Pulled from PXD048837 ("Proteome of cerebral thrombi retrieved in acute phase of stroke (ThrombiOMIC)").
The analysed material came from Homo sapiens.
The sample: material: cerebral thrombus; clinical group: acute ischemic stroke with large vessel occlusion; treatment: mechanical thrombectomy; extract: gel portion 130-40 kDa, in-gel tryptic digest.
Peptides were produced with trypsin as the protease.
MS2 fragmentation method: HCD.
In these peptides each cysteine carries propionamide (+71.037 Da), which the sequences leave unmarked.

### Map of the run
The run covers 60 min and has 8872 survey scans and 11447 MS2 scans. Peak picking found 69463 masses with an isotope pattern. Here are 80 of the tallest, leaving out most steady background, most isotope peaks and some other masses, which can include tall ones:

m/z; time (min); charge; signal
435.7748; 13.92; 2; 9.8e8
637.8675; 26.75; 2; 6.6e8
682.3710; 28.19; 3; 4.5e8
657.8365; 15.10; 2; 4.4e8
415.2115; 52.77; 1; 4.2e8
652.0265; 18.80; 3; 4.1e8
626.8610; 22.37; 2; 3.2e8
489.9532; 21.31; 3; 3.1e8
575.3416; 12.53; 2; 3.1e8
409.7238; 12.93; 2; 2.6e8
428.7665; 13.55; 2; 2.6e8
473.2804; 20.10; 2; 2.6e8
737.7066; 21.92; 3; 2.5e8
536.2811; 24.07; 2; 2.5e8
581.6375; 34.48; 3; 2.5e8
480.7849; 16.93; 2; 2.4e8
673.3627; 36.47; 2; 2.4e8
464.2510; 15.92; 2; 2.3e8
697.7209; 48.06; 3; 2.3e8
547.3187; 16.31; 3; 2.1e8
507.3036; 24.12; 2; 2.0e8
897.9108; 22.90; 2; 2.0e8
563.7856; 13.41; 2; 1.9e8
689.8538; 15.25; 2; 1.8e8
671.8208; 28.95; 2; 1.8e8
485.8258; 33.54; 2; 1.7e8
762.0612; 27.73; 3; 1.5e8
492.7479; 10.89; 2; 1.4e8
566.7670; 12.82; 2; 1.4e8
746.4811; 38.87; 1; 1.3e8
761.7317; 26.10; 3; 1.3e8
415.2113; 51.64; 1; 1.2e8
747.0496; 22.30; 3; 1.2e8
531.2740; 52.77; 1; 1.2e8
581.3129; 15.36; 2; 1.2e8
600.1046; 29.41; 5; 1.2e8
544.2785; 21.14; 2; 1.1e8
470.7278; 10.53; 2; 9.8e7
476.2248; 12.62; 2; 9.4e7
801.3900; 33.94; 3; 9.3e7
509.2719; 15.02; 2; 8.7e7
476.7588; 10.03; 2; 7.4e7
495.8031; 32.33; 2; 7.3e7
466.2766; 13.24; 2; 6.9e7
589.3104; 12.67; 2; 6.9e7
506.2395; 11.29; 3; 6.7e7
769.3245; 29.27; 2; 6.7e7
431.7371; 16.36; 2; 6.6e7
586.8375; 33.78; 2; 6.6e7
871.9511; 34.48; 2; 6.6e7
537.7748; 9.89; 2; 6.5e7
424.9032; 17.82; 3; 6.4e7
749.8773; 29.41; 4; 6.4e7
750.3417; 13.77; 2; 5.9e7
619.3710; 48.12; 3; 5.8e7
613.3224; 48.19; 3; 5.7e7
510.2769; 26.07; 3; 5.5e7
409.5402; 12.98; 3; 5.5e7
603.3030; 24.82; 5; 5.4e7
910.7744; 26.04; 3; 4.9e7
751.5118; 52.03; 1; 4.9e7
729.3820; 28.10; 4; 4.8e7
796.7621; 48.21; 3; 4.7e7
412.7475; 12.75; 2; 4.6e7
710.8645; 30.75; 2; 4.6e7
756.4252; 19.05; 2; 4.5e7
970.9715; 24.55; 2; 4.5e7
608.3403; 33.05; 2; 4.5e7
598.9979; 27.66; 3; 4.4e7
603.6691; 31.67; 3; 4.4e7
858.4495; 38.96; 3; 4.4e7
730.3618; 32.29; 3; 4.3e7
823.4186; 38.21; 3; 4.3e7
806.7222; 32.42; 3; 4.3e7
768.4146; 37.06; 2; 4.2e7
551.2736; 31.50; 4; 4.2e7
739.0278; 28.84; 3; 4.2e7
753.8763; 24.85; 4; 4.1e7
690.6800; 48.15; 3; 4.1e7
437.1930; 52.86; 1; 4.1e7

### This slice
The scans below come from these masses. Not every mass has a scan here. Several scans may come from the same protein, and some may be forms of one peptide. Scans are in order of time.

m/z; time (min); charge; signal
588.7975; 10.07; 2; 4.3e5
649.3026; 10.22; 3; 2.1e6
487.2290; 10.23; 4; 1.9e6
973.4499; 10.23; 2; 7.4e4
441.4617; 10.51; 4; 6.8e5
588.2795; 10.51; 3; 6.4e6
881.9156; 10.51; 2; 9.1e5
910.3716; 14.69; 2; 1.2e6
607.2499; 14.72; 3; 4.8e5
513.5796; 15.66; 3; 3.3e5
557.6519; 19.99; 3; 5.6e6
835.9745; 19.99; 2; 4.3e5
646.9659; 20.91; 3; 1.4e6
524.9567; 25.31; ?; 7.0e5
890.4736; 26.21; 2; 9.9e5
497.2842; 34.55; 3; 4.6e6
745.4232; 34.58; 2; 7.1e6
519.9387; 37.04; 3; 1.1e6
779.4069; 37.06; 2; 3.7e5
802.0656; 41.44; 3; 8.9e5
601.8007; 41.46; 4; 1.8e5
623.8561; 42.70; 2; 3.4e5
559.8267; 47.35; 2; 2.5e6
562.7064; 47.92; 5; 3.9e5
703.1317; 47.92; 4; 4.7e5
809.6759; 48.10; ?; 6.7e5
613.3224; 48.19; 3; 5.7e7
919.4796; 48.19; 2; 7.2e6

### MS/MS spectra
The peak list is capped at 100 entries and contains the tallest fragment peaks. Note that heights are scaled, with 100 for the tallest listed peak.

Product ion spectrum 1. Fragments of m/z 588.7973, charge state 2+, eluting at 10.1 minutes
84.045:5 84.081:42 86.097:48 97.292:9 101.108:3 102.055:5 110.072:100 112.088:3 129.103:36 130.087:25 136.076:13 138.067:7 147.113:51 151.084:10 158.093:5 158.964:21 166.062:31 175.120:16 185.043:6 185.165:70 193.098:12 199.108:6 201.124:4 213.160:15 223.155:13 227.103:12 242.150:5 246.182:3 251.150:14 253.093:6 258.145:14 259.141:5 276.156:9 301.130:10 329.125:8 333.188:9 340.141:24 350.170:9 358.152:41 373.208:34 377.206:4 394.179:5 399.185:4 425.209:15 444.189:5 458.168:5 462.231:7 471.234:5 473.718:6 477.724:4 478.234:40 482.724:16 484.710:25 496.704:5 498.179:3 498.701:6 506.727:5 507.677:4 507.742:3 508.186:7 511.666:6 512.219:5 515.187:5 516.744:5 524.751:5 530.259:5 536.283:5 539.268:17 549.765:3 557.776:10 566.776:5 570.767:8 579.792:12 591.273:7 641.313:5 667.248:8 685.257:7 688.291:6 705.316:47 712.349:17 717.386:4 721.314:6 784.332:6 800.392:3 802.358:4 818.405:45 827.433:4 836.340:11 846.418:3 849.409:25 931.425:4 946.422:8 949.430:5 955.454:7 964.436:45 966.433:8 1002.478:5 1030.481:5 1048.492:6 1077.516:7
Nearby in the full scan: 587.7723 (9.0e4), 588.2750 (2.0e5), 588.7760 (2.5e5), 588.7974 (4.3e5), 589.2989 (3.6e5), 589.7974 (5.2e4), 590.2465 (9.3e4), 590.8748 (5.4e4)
Possible identities: {"VIDHAIETEK and a sodium ion in place of a proton (+21.982 Da), position not fixed by the fragments": "very likely"}
Identified fragments: imm. H (110.072), a2 (185.165), y1 (147.113), imm. L/I (86.097), y8 (964.436), imm. K-17 (84.081), y1-18 (129.103), y1-17 (130.087), y7 (849.409), y6 (712.349), y9^2+ (539.268), y8^2+ (482.724), b2 (213.160), y7^2+ (425.209), y2-18 (258.145), prec-18^2+ (579.792), y2 (276.156), y8-18 (946.422), y9 (1077.516), y8-18^2+ (473.718), imm. E-18 (84.045), y9-18^2+ (530.259), b5 (536.283), y5 (641.313), imm. E (102.055), b9 (1030.481), y3 (377.206), imm. K (101.108), b7 (800.392)

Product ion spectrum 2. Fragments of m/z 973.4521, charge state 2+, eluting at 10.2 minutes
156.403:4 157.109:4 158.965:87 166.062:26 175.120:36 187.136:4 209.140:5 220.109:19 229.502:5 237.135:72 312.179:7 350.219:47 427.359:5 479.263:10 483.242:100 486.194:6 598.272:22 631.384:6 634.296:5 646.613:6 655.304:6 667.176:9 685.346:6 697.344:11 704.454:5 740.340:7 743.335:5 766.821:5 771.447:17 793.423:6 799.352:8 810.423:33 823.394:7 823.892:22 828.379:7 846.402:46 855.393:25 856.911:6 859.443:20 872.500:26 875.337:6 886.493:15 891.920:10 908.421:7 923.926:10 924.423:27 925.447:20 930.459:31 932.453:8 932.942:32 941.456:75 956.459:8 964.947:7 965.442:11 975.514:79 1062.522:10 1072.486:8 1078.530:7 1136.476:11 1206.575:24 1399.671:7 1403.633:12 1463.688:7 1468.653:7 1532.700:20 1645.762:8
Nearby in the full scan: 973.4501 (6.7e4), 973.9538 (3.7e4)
Possible identities: {"VHLENM(ox)GSHDIVDGNHR": "near certain"}
Identified fragments: y4 (483.242), prec-64^2+ (941.456), b2 (237.135), b3 (350.219), y1 (175.120), y7 (810.423), y15^2+ (855.393), y11 (1206.575), y5 (598.272), y8 (925.447), b10 (1136.476), prec-17^2+ iso1 (965.442), y6 (697.344), b4 (479.263), y16^2+ (923.926), y9 (1062.522), y16-64^2+ (891.920), b10-64 (1072.486), y15-64^2+ (823.394), b13-64 (1399.671), y8-17 (908.421), prec-17^2+ (964.947), b6 (740.340), y2 (312.179), a2 (209.140), y1-18 (157.109)

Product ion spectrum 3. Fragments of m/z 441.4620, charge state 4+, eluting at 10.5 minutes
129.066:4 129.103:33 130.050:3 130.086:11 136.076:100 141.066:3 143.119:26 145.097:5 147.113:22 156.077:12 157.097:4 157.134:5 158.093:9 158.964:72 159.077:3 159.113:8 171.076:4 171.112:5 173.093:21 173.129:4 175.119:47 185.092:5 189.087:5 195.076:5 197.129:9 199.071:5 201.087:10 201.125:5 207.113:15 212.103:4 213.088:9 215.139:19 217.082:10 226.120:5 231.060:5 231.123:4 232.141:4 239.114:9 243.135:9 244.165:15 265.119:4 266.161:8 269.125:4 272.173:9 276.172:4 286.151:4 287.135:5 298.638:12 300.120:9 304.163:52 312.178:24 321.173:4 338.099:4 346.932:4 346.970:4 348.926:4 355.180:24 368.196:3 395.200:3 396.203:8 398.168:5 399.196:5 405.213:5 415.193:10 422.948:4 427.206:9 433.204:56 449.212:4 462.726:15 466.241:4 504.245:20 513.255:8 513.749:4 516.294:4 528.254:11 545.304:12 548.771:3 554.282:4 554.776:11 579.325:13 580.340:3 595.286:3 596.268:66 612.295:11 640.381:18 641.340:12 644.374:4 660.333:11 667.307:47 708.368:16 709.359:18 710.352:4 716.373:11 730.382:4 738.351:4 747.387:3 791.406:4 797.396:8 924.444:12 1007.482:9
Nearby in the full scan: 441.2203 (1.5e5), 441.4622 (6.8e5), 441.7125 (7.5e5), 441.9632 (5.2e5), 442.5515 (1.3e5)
Possible identities: {"KHEAIETDTAAYEER": "near certain"}
Identified fragments: imm. Y (136.076), y4 (596.268), y3 (433.204), y2 (304.163), y1 (175.119), y5 (667.307), int TA (173.093), b9-18^2+ (504.245), int IE-28 (215.139), b6 (708.368), b8^2+ (462.726), b5 (579.325), y4^2+ (298.638), b8 (924.444), int EA (201.087), int TD (217.082), y3-18 (415.193), b9-18 (1007.482), y1-17 (158.093), int IE (243.135), b7-18^2+ (396.203), b2 (266.161), b9^2+ (513.255), y2-17 (287.135), int TD-18 (199.071), b7^2+ (405.213), int TD-28 (189.087), int TA-28 (145.097), y2-18 (286.151), b4-17 (449.212), b4 (466.241), y6 (738.351), b7-18 (791.406), b10^2+ (548.771), b3 (395.200)

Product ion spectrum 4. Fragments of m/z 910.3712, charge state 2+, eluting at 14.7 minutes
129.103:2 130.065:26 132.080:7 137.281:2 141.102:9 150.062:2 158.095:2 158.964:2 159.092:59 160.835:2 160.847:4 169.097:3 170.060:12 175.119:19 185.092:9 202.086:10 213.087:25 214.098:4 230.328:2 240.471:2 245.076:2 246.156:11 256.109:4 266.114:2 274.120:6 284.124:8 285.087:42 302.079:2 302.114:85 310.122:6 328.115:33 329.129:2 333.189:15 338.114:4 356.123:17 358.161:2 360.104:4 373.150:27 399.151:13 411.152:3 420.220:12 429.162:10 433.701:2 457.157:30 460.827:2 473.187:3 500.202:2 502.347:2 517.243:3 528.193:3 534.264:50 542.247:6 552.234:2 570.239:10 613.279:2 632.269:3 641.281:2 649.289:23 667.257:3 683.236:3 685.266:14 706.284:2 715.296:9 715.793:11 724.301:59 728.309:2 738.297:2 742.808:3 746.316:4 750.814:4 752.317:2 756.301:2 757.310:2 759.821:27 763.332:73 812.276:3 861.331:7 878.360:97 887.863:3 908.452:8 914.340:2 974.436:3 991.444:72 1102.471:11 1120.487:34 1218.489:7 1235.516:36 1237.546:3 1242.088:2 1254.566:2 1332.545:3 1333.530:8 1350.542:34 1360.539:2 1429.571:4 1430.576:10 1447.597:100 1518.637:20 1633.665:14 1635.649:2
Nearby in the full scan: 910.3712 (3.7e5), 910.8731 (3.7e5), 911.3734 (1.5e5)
Possible identities: {"WDAPDDELDNDNSSAR": "near certain"}
Identified fragments: y13 (1447.597), y8 (878.360), b2 (302.114), y7 (763.332), y9 (991.444), imm. W (159.092), y13^2+ (724.301), y5 (534.264), y11 (1235.516), y10 (1120.487), y12 (1350.542), int PDD (328.115), int PDDE (457.157), b3 (373.150), y14^2+ (759.821), int PD (213.087), y6 (649.289), y14 (1518.637), y1 (175.119), y3 (333.189), int PDDELD (685.266), y15 (1633.665), int DAPD (399.151), y4 (420.220), y2 (246.156), y10-18 (1102.471), y13-17^2+ (715.793), int PDDEL (570.239), y13-17 (1430.576), int PD-28 (185.092), y13-18^2+ (715.296), int AP-28 (141.102), int DAP (284.124), y8-17 (861.331), y11-17 (1218.489), a2 (274.120), int DDE (360.104), y14-18^2+ (750.814), y13-18 (1429.571), y12-17^2+ (667.257), int AP (169.097), y5-17 (517.243), y6-17 (632.269), int DDEL (473.187), int DE (245.076), y10-17^2+ (552.234), int DEL (358.161), y1-17 (158.095)

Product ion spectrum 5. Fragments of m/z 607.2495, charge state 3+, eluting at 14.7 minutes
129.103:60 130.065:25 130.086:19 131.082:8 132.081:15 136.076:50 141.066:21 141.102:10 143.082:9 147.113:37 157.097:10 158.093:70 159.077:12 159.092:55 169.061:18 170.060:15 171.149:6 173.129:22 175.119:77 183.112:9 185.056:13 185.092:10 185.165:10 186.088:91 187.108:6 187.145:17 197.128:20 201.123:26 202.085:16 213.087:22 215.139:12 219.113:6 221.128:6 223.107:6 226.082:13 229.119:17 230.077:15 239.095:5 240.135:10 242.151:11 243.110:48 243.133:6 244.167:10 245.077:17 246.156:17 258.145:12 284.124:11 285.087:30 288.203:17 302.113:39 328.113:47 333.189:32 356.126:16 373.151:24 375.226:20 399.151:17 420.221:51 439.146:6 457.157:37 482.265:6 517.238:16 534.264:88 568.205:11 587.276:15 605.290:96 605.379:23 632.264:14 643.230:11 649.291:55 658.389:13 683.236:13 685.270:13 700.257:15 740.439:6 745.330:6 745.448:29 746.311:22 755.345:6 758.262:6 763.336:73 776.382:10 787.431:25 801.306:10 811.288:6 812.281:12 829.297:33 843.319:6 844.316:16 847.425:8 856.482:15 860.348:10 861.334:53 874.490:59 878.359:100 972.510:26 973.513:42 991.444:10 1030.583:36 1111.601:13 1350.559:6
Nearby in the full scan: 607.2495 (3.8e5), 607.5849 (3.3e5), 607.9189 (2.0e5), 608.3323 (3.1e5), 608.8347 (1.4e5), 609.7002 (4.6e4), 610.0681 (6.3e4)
The same neutral mass as scan 4, in a different charge state and at about the same time. Recurring here: that scan's y2, y3, y4, y5, y6, y7, y8 and y9.
Possible identities: {"WDAPDDELDNDNSSAR": "near certain"}
Identified fragments: y8 (878.359), y5 (534.264), y1 (175.119), y7 (763.336), y1-17 (158.093), y6 (649.291), imm. W (159.092), y8-17 (861.334), y4 (420.221), int PDD (328.113), b2 (302.113), int PDDE (457.157), b7 (829.297), y3 (333.189), b3 (373.151), y7-17 (746.311), int DAPD (399.151), y2 (246.156), y5-17 (517.238), b6 (700.257), y6-17 (632.264), int PDDELD (685.270), int DAP (284.124), y8-18 (860.348), y9 (991.444), a7 (801.306), b7-18 (811.288), y7-18 (745.330)

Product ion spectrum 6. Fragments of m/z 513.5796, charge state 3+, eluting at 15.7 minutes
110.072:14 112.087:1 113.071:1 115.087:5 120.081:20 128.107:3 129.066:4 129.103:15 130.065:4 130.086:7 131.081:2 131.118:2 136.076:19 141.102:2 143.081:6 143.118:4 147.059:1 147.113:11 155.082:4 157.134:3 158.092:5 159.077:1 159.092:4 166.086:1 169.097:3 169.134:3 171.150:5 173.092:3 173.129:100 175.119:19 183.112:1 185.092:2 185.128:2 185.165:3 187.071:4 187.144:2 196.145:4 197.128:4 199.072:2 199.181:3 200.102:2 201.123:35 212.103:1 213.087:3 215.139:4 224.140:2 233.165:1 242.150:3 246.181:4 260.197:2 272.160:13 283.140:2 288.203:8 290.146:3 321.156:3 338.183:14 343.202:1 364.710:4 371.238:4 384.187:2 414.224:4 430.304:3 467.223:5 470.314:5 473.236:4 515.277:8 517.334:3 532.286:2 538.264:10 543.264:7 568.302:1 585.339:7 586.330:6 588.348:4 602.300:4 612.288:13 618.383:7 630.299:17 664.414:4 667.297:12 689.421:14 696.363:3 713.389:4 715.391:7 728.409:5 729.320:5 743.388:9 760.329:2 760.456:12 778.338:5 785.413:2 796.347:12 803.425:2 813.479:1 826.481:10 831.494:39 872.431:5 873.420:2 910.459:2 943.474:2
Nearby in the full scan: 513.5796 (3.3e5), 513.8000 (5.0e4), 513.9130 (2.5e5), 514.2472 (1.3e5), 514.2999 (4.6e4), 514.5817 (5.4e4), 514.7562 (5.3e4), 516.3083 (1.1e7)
Possible identities: {"RAWESLEEAEYR": "near certain"}
Identified fragments: y1 (175.119), imm. Y (136.076), b5 (630.299), y2 (338.183), b5-18 (612.288), y5 (667.297), y6 (796.347), y4 (538.264), b6 (743.388), b4 (543.264), a6 (715.391), y3 (467.223), y6-18 (778.338), b7 (872.431), y1-17 (158.092), imm. W (159.092), b3 (414.224), a5 (602.300), y2-17 (321.156), imm. R-17 (112.087)

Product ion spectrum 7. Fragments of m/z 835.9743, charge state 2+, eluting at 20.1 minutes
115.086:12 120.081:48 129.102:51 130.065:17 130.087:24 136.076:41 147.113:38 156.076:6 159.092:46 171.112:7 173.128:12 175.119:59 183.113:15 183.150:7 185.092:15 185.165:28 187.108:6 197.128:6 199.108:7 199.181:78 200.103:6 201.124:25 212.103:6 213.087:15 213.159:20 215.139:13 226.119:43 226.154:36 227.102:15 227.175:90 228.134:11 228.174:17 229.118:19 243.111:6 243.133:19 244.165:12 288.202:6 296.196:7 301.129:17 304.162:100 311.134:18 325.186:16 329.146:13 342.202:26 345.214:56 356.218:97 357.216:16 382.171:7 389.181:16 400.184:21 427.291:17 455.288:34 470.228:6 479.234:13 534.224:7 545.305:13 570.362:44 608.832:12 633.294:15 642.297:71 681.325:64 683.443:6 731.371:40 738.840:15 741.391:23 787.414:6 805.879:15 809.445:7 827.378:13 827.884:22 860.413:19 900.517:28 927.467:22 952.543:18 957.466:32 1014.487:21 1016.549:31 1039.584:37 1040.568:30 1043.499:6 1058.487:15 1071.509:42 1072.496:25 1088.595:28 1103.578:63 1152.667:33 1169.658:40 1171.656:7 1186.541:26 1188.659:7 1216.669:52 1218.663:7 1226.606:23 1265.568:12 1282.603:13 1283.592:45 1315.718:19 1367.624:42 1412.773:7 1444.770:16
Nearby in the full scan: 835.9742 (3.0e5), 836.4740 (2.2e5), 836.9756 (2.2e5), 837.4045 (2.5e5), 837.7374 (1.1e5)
Possible identities: {"LLEVLSGEM(ox)LPKPTK": "near certain"}
Identified fragments: b3 (356.218), b2 (227.175), a2 (199.181), y10 (1103.578), y3 (345.214), y11 (1216.669), y1-18 (129.102), y5 (570.362), y1 (147.113), y10-64 (1039.584), b4 (455.288), y11-64 (1152.667), y9 (1016.549), int LEV (342.202), y1-17 (130.087), y12 (1315.718), y9-64 (952.543), a4 (427.291), y13 (1444.770), y11^2+ (608.832), y6 (683.443)
Probably mixed in: KIDAAQNWLADPNGGPEGEEQIR (3+), giving y1 (175.119), y2 (288.202), b3 (357.216), y4 (545.305), y6 (731.371), b7 (741.391), y7 (860.413), b8 (927.467), y8 (957.466), y9 (1014.487), y10 (1071.509), y12 (1282.603)

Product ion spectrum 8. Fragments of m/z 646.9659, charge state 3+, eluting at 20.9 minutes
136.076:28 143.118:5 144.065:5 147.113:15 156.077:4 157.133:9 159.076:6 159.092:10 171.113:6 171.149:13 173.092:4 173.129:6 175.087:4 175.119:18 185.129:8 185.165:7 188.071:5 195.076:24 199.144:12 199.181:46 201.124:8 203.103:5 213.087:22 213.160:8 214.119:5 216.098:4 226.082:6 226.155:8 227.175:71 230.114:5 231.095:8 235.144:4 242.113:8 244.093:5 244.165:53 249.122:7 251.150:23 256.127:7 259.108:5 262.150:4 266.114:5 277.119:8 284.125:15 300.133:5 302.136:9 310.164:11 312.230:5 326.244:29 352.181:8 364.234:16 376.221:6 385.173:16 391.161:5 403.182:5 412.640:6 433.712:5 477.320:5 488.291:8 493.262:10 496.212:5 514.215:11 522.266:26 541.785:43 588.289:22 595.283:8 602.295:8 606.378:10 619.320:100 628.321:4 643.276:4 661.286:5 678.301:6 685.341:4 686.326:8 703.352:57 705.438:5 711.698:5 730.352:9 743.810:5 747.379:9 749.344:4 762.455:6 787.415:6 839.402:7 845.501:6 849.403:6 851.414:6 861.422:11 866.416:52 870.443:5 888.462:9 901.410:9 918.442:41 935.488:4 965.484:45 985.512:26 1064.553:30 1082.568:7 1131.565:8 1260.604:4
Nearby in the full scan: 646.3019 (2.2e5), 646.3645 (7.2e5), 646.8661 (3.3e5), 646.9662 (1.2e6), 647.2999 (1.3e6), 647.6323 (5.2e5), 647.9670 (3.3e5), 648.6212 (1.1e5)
Possible identities: {"(ac)-TSATEFENVGNQPPYSR": "near certain"}
Identified fragments: y5 (619.320), y8 (918.442), imm. Y (136.076), y4 (522.266), b2-18 (213.087), y1 (175.119), b4-18 (385.173), b3-18 (284.125), y5^2+ (310.164), y7 (861.422), b5-18 (514.215), y8-17 (901.410), y6 (747.379), b3 (302.136), y6-17 (730.352), b2 (231.095), y10 (1131.565), y5-17 (602.295), a2 (203.103), int FEN (391.161), b1 (144.065), b6-18 (661.286), int GNQ (300.133), b4 (403.182), y11 (1260.604), y2 (262.150)

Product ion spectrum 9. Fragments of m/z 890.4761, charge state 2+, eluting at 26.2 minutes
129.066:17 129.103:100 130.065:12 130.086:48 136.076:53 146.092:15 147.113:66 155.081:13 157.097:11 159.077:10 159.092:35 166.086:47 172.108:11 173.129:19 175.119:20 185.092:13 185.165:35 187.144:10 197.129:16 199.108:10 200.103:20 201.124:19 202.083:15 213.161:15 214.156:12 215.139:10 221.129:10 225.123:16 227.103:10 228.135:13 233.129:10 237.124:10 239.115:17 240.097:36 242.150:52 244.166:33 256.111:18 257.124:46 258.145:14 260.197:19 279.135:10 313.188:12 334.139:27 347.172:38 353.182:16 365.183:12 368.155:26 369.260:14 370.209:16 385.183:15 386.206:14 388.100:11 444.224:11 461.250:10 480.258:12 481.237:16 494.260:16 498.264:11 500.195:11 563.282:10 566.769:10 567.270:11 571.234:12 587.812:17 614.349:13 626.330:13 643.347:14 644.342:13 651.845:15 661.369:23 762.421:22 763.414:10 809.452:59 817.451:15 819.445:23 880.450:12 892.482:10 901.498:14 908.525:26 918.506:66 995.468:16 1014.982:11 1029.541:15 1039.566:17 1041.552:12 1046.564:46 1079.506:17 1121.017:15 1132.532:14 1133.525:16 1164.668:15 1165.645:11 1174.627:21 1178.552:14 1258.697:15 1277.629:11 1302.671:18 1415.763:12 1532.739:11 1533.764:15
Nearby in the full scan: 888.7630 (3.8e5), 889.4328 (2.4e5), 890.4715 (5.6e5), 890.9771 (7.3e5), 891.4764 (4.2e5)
Possible identities: {"KFANSLTGVQQQLQAF": "near certain"}
Identified fragments: b9 (918.506), y1 (166.086), b10 (1046.564), y3-18 (347.172), b6 (661.369), b8 (819.445), b7 (762.421), b11 (1174.627), b12 (1302.671), b11^2+ (587.812), int QQL (370.209), b12^2+ (651.845), b10-17 (1029.541), int QQQ (385.183), b6-18 (643.347), int TGV (258.145), int ANSL (386.206), b6-17 (644.342), y3 (365.183), int LQA (313.188), b13 (1415.763), b4-17 (444.224), b4 (461.250), y2 (237.124), b14-18^2+ (763.414)

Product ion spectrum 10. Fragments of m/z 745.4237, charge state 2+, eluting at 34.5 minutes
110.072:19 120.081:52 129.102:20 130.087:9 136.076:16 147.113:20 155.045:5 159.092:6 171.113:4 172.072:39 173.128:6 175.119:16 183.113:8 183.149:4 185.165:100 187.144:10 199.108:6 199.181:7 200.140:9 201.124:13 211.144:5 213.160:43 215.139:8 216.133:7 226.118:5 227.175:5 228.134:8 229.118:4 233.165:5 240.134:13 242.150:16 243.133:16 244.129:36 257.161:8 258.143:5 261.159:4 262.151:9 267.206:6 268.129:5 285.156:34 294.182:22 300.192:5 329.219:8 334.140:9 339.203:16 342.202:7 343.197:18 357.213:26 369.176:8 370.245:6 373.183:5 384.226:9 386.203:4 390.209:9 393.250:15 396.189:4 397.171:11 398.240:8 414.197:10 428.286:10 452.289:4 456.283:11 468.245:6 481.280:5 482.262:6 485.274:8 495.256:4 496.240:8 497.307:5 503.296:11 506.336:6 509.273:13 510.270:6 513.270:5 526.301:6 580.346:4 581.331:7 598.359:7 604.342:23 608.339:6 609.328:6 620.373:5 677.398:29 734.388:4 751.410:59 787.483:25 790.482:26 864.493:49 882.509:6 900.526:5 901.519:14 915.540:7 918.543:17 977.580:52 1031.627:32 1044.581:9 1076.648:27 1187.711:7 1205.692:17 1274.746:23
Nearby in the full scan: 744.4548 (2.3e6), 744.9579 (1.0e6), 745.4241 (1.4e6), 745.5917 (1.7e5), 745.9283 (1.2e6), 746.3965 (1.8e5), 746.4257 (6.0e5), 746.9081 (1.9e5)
Possible identities: {"GNLEVLLFTIQSR": "near certain"}
Identified fragments: y6 (751.410), imm. F (120.081), y8 (977.580), y7 (864.493), b2 (172.072), b3 (285.156), y9 (1076.648), y5 (604.342), int TIQ (343.197), y10 (1205.692), y1 (175.119), b4-17 (397.171), y4 (503.296), b4 (414.197), y3 (390.209), y2 (262.151), a5 (485.274), a3 (257.161), b5-17 (496.240), int LEV (342.202), b6-18 (608.339), b6-17 (609.328), b5 (513.270), b3-17 (268.129), b2-17 (155.045), y3-17 (373.183), b4-18 (396.189), b5-18 (495.256), a4 (386.203), y6-17 (734.388)
Probably mixed in: VISGVLQLGNIVFK (2+), giving y1 (147.113), b2 (213.160), y2 (294.182), b3 (300.192), b4 (357.213), y3 (393.250), b5 (456.283), y4 (506.336), y5 (620.373), y6 (677.398), y7 (790.482), y8 (918.543), y9 (1031.627), y11 (1187.711), y12 (1274.746)

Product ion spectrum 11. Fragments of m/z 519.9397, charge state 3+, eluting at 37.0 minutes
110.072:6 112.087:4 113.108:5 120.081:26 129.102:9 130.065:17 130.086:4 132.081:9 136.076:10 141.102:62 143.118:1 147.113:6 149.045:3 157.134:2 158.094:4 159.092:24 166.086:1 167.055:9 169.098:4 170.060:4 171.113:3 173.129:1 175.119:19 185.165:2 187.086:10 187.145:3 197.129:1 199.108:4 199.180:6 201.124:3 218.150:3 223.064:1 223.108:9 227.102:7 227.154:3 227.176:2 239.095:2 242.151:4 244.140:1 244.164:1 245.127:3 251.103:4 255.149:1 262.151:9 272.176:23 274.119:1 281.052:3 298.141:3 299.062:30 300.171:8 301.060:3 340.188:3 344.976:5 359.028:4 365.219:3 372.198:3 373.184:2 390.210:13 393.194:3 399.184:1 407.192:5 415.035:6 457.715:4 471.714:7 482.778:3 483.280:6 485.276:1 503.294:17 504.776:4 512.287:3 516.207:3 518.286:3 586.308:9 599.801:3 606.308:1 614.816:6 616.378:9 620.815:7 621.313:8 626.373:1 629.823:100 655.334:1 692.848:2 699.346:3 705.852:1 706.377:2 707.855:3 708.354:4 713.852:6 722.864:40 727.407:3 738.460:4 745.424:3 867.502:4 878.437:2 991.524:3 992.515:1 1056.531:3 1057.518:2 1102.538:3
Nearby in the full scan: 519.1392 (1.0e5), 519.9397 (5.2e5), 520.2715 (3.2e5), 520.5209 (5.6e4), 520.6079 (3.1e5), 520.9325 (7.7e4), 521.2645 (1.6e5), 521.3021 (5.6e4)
Possible identities: {"LWSYLQELLQSR with a sodium ion in place of a proton (+21.982 Da) (unlocalised)": "very likely"}
Identified fragments: y10^2+ (629.823), y11^2+ (722.864), imm. W (159.092), a2 (272.176), y1 (175.119), y4 (503.294), y3 (390.210), imm. Y (136.076), y9^2+ (586.308), int SY-28 (223.108), y2 (262.151), y5 (616.378), b2 (300.171), y10-17^2+ (621.313), y10-18^2+ (620.815), y11-18^2+ (713.852), int LL-28 (199.180), int SY (251.103), imm. R-17 (112.087), y1-17 (158.094), y8^2+ (504.776), int LQ (242.151), y8-17 (991.524), y3-18 (372.198), y2-17 (245.127), y7-17 (878.437), int LL (227.176), y3-17 (373.184), y2-18 (244.140), int WS (274.119)

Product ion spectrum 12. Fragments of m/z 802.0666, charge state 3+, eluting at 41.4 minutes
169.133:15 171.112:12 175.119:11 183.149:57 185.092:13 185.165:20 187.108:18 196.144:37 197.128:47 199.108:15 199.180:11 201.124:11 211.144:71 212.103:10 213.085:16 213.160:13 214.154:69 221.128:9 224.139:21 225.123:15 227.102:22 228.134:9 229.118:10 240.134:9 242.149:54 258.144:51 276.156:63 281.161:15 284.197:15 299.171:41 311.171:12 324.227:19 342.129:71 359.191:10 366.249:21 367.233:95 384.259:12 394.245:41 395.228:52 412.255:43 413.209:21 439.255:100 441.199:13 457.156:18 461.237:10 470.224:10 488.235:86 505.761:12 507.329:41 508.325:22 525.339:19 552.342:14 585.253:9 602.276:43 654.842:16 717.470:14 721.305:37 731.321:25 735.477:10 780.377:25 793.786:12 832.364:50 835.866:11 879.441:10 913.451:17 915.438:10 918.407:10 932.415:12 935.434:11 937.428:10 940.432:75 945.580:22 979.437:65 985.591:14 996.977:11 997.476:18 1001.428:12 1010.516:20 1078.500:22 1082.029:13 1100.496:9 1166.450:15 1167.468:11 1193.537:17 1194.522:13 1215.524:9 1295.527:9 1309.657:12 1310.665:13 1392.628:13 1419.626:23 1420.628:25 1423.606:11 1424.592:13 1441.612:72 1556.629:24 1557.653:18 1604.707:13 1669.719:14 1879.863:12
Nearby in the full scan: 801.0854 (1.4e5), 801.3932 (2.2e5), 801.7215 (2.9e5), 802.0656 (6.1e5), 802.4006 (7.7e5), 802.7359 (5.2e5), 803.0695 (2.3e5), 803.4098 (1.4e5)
Possible identities: {"QLGIIPLLDPEDVFTENPDEK with a sodium ion in place of a proton (+21.982 Da) (unlocalised)": "very likely"}
Identified fragments: int PLLD (439.255), y4 (488.235), y16^2+ (940.432), y12 (1441.612), int PDE (342.129), int IP (211.144), a2 (214.154), y8 (979.437), y2 (276.156), int IP-28 (183.149), b2 (242.149), b4-17 (395.228), y2-18 (258.144), y7 (832.364), b4 (412.255), y5 (602.276), b3 (299.171), b5-18 (507.329), b4-18 (394.245), y12^2+ (721.305), y6 (731.321), y13 (1556.629), y9 (1078.500), b9-18 (945.580), b2-18 (224.139), b5 (525.339), int IIP (324.227), y17^2+ iso1 (997.476), y10 (1193.537), int DP (213.085), int LGI (284.197), b2-17 (225.123), b3-18 (281.161), y14 (1669.719), b7-18 (717.470), y19^2+ (1082.029), y12-17 (1424.592), b12-17 iso1 (1310.665), int DP-28 (185.092), int LG (171.112), a4 (384.259), b12-17 (1309.657), y16 (1879.863), y12-18 (1423.606), y17^2+ (996.977), int LD-28 (201.124), y4-18 (470.224), int NP (212.103), b7 (735.477), int LD (229.118), y5-17 (585.253)

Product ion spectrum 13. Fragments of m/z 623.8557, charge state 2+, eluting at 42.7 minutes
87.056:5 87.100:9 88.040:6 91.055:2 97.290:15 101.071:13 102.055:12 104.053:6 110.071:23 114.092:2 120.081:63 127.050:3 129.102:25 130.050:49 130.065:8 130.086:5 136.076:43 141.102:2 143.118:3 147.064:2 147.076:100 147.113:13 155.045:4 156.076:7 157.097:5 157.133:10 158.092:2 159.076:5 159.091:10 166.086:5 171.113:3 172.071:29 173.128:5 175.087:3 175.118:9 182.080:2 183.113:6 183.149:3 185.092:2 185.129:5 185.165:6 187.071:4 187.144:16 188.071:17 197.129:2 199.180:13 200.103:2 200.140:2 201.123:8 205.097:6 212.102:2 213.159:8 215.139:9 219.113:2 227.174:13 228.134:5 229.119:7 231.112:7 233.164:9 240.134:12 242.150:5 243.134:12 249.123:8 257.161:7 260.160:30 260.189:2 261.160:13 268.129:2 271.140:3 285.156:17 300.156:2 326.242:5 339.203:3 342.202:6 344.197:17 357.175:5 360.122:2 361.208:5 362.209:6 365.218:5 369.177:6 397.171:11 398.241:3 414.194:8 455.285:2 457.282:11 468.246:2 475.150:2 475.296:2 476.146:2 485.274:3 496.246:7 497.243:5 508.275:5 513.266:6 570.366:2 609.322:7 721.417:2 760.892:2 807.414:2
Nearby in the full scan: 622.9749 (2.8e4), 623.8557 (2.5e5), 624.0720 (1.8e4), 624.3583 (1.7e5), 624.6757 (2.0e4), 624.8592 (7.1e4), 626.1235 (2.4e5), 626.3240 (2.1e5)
Against scan 10, the neutral mass is about 243.14 Da lighter. Recurring here: scan 10's b2, b3, b4 and b5. Moved by the same mass: that scan's y3 to 147.076 (y1 here), y4 to 260.160 (y2 here), y5 to 361.208 (y3 here), y6 to 508.275 (y4 here).
Possible identities: {"GNLEVLLFTIQ": "near certain"}
Identified fragments: y1 (147.076), imm. F (120.081), y1-17 (130.050), y2 (260.160), b2 (172.071), int LFT-18 (344.197), b3 (285.156), imm. Q (101.071), imm. E (102.055), y2-17 (243.134), b4-17 (397.171), b4 (414.194), b6-17 (609.322), a3 (257.161), int LFT (362.209), int LEV (342.202), b5 (513.266), y2-18 (242.150), imm. N (87.056), y4 (508.275), y3 (361.208), int VLL (326.242), int NLE (357.175), b2-17 (155.045), a5 (485.274), int LEVL (455.285), b3-17 (268.129), b7-18 (721.417)

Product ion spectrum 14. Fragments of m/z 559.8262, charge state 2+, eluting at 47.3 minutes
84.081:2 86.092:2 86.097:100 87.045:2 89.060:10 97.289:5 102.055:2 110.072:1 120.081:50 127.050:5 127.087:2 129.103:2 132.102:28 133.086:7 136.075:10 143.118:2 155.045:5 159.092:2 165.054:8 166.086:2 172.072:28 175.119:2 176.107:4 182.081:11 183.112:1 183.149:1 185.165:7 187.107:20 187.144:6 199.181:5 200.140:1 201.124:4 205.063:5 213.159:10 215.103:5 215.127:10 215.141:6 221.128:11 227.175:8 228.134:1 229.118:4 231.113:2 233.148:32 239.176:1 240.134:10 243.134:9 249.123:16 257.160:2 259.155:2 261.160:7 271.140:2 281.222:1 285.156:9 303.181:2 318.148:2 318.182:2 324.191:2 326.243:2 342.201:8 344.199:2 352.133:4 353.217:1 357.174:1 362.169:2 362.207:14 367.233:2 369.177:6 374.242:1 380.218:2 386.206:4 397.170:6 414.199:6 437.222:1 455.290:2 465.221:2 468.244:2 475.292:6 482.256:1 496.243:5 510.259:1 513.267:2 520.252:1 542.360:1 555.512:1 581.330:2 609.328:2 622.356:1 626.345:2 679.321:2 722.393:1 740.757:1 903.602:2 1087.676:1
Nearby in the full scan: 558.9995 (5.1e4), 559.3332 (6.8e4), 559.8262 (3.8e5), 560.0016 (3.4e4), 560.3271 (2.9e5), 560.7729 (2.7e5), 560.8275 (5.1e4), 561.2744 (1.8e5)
Compared with scan 13, this peptide measures about 128.06 Da lighter. Recurring here: that scan's b2, b3, b4 and b5. Moved by the same mass: that scan's y2 to 132.102 (y1 here), y3 to 233.148 (y2 here), y4 to 380.218 (y3 here).
Possible identities: {"GNLEVLLFTI": "near certain"}
Identified fragments: imm. L/I (86.097), imm. F (120.081), y2 (233.148), b2 (172.072), y1 (132.102), int FT (249.123), y3-18 (362.207), int FT-28 (221.128), int VL (213.159), b3 (285.156), int LE (243.134), int LL (227.175), int LEV (342.201), int VL-28 (185.165), int LF (261.160), y4-18 (475.292), b4 (414.199), b4-17 (397.170), y2-18 (215.141), int LL-28 (199.181), b2-17 (155.045), b5-17 (496.243), int EV-28 (201.124), int EV (229.118), a4 (386.206), b5 (513.267), b6-17 (609.328), int LEV-18 (324.191), a3 (257.160), int VLL (326.243), imm. E (102.055), int LEVL (455.290), y3 (380.218), int FT-18 (231.113), b6 (626.345), int NL (228.134), int LLF (374.242), int NLE (357.174), int NL-28 (200.140)

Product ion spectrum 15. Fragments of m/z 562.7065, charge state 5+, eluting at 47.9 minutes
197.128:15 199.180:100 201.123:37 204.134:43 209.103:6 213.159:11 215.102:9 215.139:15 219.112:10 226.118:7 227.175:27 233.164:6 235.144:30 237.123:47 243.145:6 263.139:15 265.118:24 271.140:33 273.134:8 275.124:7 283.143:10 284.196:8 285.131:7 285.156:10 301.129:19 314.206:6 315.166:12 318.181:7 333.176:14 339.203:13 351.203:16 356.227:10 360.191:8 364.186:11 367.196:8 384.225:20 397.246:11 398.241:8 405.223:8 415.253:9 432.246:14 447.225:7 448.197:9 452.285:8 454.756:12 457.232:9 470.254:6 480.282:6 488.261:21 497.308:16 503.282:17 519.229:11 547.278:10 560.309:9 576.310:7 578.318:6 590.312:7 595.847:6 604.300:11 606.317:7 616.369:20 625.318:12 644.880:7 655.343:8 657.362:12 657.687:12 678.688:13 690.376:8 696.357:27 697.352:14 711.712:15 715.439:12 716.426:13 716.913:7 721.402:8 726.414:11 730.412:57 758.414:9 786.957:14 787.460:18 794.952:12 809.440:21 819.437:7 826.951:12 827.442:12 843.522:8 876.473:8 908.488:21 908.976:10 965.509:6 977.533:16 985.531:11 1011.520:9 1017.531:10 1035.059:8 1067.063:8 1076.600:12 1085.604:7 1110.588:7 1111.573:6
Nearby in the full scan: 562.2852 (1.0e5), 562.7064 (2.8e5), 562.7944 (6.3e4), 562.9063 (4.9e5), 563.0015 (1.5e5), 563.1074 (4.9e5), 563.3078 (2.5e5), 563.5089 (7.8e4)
Possible identities: {"SIITYVVAFYHYFSKM(ox)KVLAVEGK": "near certain"}
Identified fragments: y2 (204.134), b2 (201.123), y6 (616.369), y5 (503.282), y18^3+ (711.712), y4 (432.246), y3 (333.176), y17^3+ (678.688), y7 (715.439), y3-18 (315.166), y14^2+ (826.951), b4-18 (397.246), y17-64^2+ (985.531), int TYV (364.186), y13-64^2+ (726.414), y17^2+ (1017.531), y13^2+ (758.414), b5-18 (560.309), int FYH (448.197), b4 (415.253), y8 (843.522), y18-64^2+ (1035.059), int VLA (284.196), y18^2+ (1067.063), int VAF (318.181), b3 (314.206), b5 (578.318)

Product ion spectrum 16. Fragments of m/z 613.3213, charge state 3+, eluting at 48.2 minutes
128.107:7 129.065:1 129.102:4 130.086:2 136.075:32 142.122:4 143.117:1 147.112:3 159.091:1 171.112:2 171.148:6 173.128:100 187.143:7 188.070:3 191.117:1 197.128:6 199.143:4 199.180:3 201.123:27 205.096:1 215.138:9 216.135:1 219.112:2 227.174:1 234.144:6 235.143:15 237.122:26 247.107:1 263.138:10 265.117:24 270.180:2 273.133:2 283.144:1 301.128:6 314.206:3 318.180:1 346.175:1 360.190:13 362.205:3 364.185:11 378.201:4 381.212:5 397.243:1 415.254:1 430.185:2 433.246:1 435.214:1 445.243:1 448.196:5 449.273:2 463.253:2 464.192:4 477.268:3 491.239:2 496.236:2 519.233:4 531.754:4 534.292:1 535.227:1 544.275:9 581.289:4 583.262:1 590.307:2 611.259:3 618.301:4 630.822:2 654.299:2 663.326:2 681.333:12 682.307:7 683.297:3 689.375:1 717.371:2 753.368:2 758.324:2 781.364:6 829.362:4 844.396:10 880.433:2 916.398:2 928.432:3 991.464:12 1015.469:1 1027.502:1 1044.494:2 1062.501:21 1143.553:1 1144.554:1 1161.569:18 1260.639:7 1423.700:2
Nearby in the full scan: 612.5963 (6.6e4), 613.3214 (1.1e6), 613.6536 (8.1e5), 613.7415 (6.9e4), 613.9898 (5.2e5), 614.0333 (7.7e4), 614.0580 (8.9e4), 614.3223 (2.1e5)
Relative to scan 15, this peptide measures about 971.55 Da lighter. The peaks in common include that scan's b2, b3 and b4. Moved by the same mass, divided by the ion's charge: that scan's y17^2+ to 531.754 (y8^2+ here), y18^2+ to 581.289 (y9^2+ here).
Possible identities: {"SIITYVVAFYHYFSK": "near certain"}
Identified fragments: a2 (173.128), imm. Y (136.075), b2 (201.123), int TY-28 (237.122), int TY (265.117), y8 (1062.501), y9 (1161.569), int YV-28 (235.143), int ITY-18 (360.190), y5 (681.333), y7 (991.464), y3-17 (364.185), y6 (844.396), int YV (263.138), y4 (544.275), int IT (215.138), int IT-28 (187.143), y10 (1260.639), int YH (301.128), y2 (234.144), int VV-28 (171.148), int IT-18 (197.128), int FYH (448.196), y3 (381.212), int VV (199.143), int AFYH (519.233), y1-18 (129.102), y8^2+ (531.754), int ITY (378.201), y9^2+ (581.289), int YHY (464.192), int FYHY (611.259), y1 (147.112), b3 (314.206), int ITYV (477.268), int II-28 (199.180), int YVV (362.205), y11 (1423.700), int YH-28 (273.133), y7^2+ (496.236), y1-17 (130.086), int VVA (270.180), y8-18 (1044.494), int TYVV (463.253), y10^2+ (630.822), int VA (171.112), y5-18 (663.326), int AF (219.112), y2-18 (216.135), b4-18 (397.243), int VAF (318.180), int VA-28 (143.117), int TY-18 (247.107), b4 (415.254), int II (227.174), int YVVA (433.246), y9-18 iso1 (1144.554), int AF-28 (191.117), y9-18 (1143.553), int HYFS (535.227)

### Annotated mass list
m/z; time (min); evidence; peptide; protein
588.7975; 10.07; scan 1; VIDHAIETEK + a sodium ion in place of a proton (+21.982 Da) (site open); SPTB
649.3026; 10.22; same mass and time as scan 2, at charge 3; VHLENM(ox)GSHDIVDGNHR; SPTB (or a close relative)
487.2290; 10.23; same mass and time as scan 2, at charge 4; VHLENM(ox)GSHDIVDGNHR; SPTB (or a close relative)
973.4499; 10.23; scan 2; VHLENM(ox)GSHDIVDGNHR; SPTB (or a close relative)
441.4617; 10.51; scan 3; KHEAIETDTAAYEER; SPTB
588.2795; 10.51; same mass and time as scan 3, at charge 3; KHEAIETDTAAYEER; SPTB
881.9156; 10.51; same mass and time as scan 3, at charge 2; KHEAIETDTAAYEER; SPTB
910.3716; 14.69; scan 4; WDAPDDELDNDNSSAR; SPTB
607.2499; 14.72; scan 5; WDAPDDELDNDNSSAR; SPTB
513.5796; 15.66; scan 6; RAWESLEEAEYR; SPTB
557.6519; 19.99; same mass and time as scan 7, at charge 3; LLEVLSGEM(ox)LPKPTK; SPTB
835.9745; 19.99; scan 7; LLEVLSGEM(ox)LPKPTK; SPTB
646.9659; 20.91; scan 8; (ac)-TSATEFENVGNQPPYSR; SPTB
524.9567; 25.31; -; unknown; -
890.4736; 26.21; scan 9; KFANSLTGVQQQLQAF; SPTB
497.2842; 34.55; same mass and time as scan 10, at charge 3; GNLEVLLFTIQSR; SPTB
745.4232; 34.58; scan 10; GNLEVLLFTIQSR; SPTB
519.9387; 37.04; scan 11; LWSYLQELLQSR with a sodium ion in place of a proton (+21.982 Da) (unlocalised); SPTB
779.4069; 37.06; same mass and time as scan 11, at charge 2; LWSYLQELLQSR + a sodium ion in place of a proton (+21.982 Da) (site open); SPTB
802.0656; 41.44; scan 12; QLGIIPLLDPEDVFTENPDEK with a sodium ion in place of a proton (+21.982 Da) (unlocalised); SPTB
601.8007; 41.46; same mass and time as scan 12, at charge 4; QLGIIPLLDPEDVFTENPDEK + a sodium ion in place of a proton (+21.982 Da) (site open); SPTB
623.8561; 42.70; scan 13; GNLEVLLFTIQ; SPTB (or a close relative)
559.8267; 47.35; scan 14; GNLEVLLFTI; SPTB (or a close relative)
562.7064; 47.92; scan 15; SIITYVVAFYHYFSKM(ox)KVLAVEGK; SPTB
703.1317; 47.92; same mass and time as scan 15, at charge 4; SIITYVVAFYHYFSKM(ox)KVLAVEGK; SPTB
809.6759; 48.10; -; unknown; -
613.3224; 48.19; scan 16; SIITYVVAFYHYFSK; SPTB
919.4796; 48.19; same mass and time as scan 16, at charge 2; SIITYVVAFYHYFSK; SPTB

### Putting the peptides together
- Scans 1, 2, 3, 4, 5, 6, 7, 8, 9, 10, 11, 12, 13, 14, 15 and 16: 15 peptides of Spectrin beta chain, erythrocytic (SPTB, P11277). These scans cover residues 2-18, 23-38, 91-105, 128-144, 244-288, 293-302, 329-344, 360-372, 394-405, 463-477 and 509-520 of its 2137 residues. 3 of the peptides could also come from a close relative.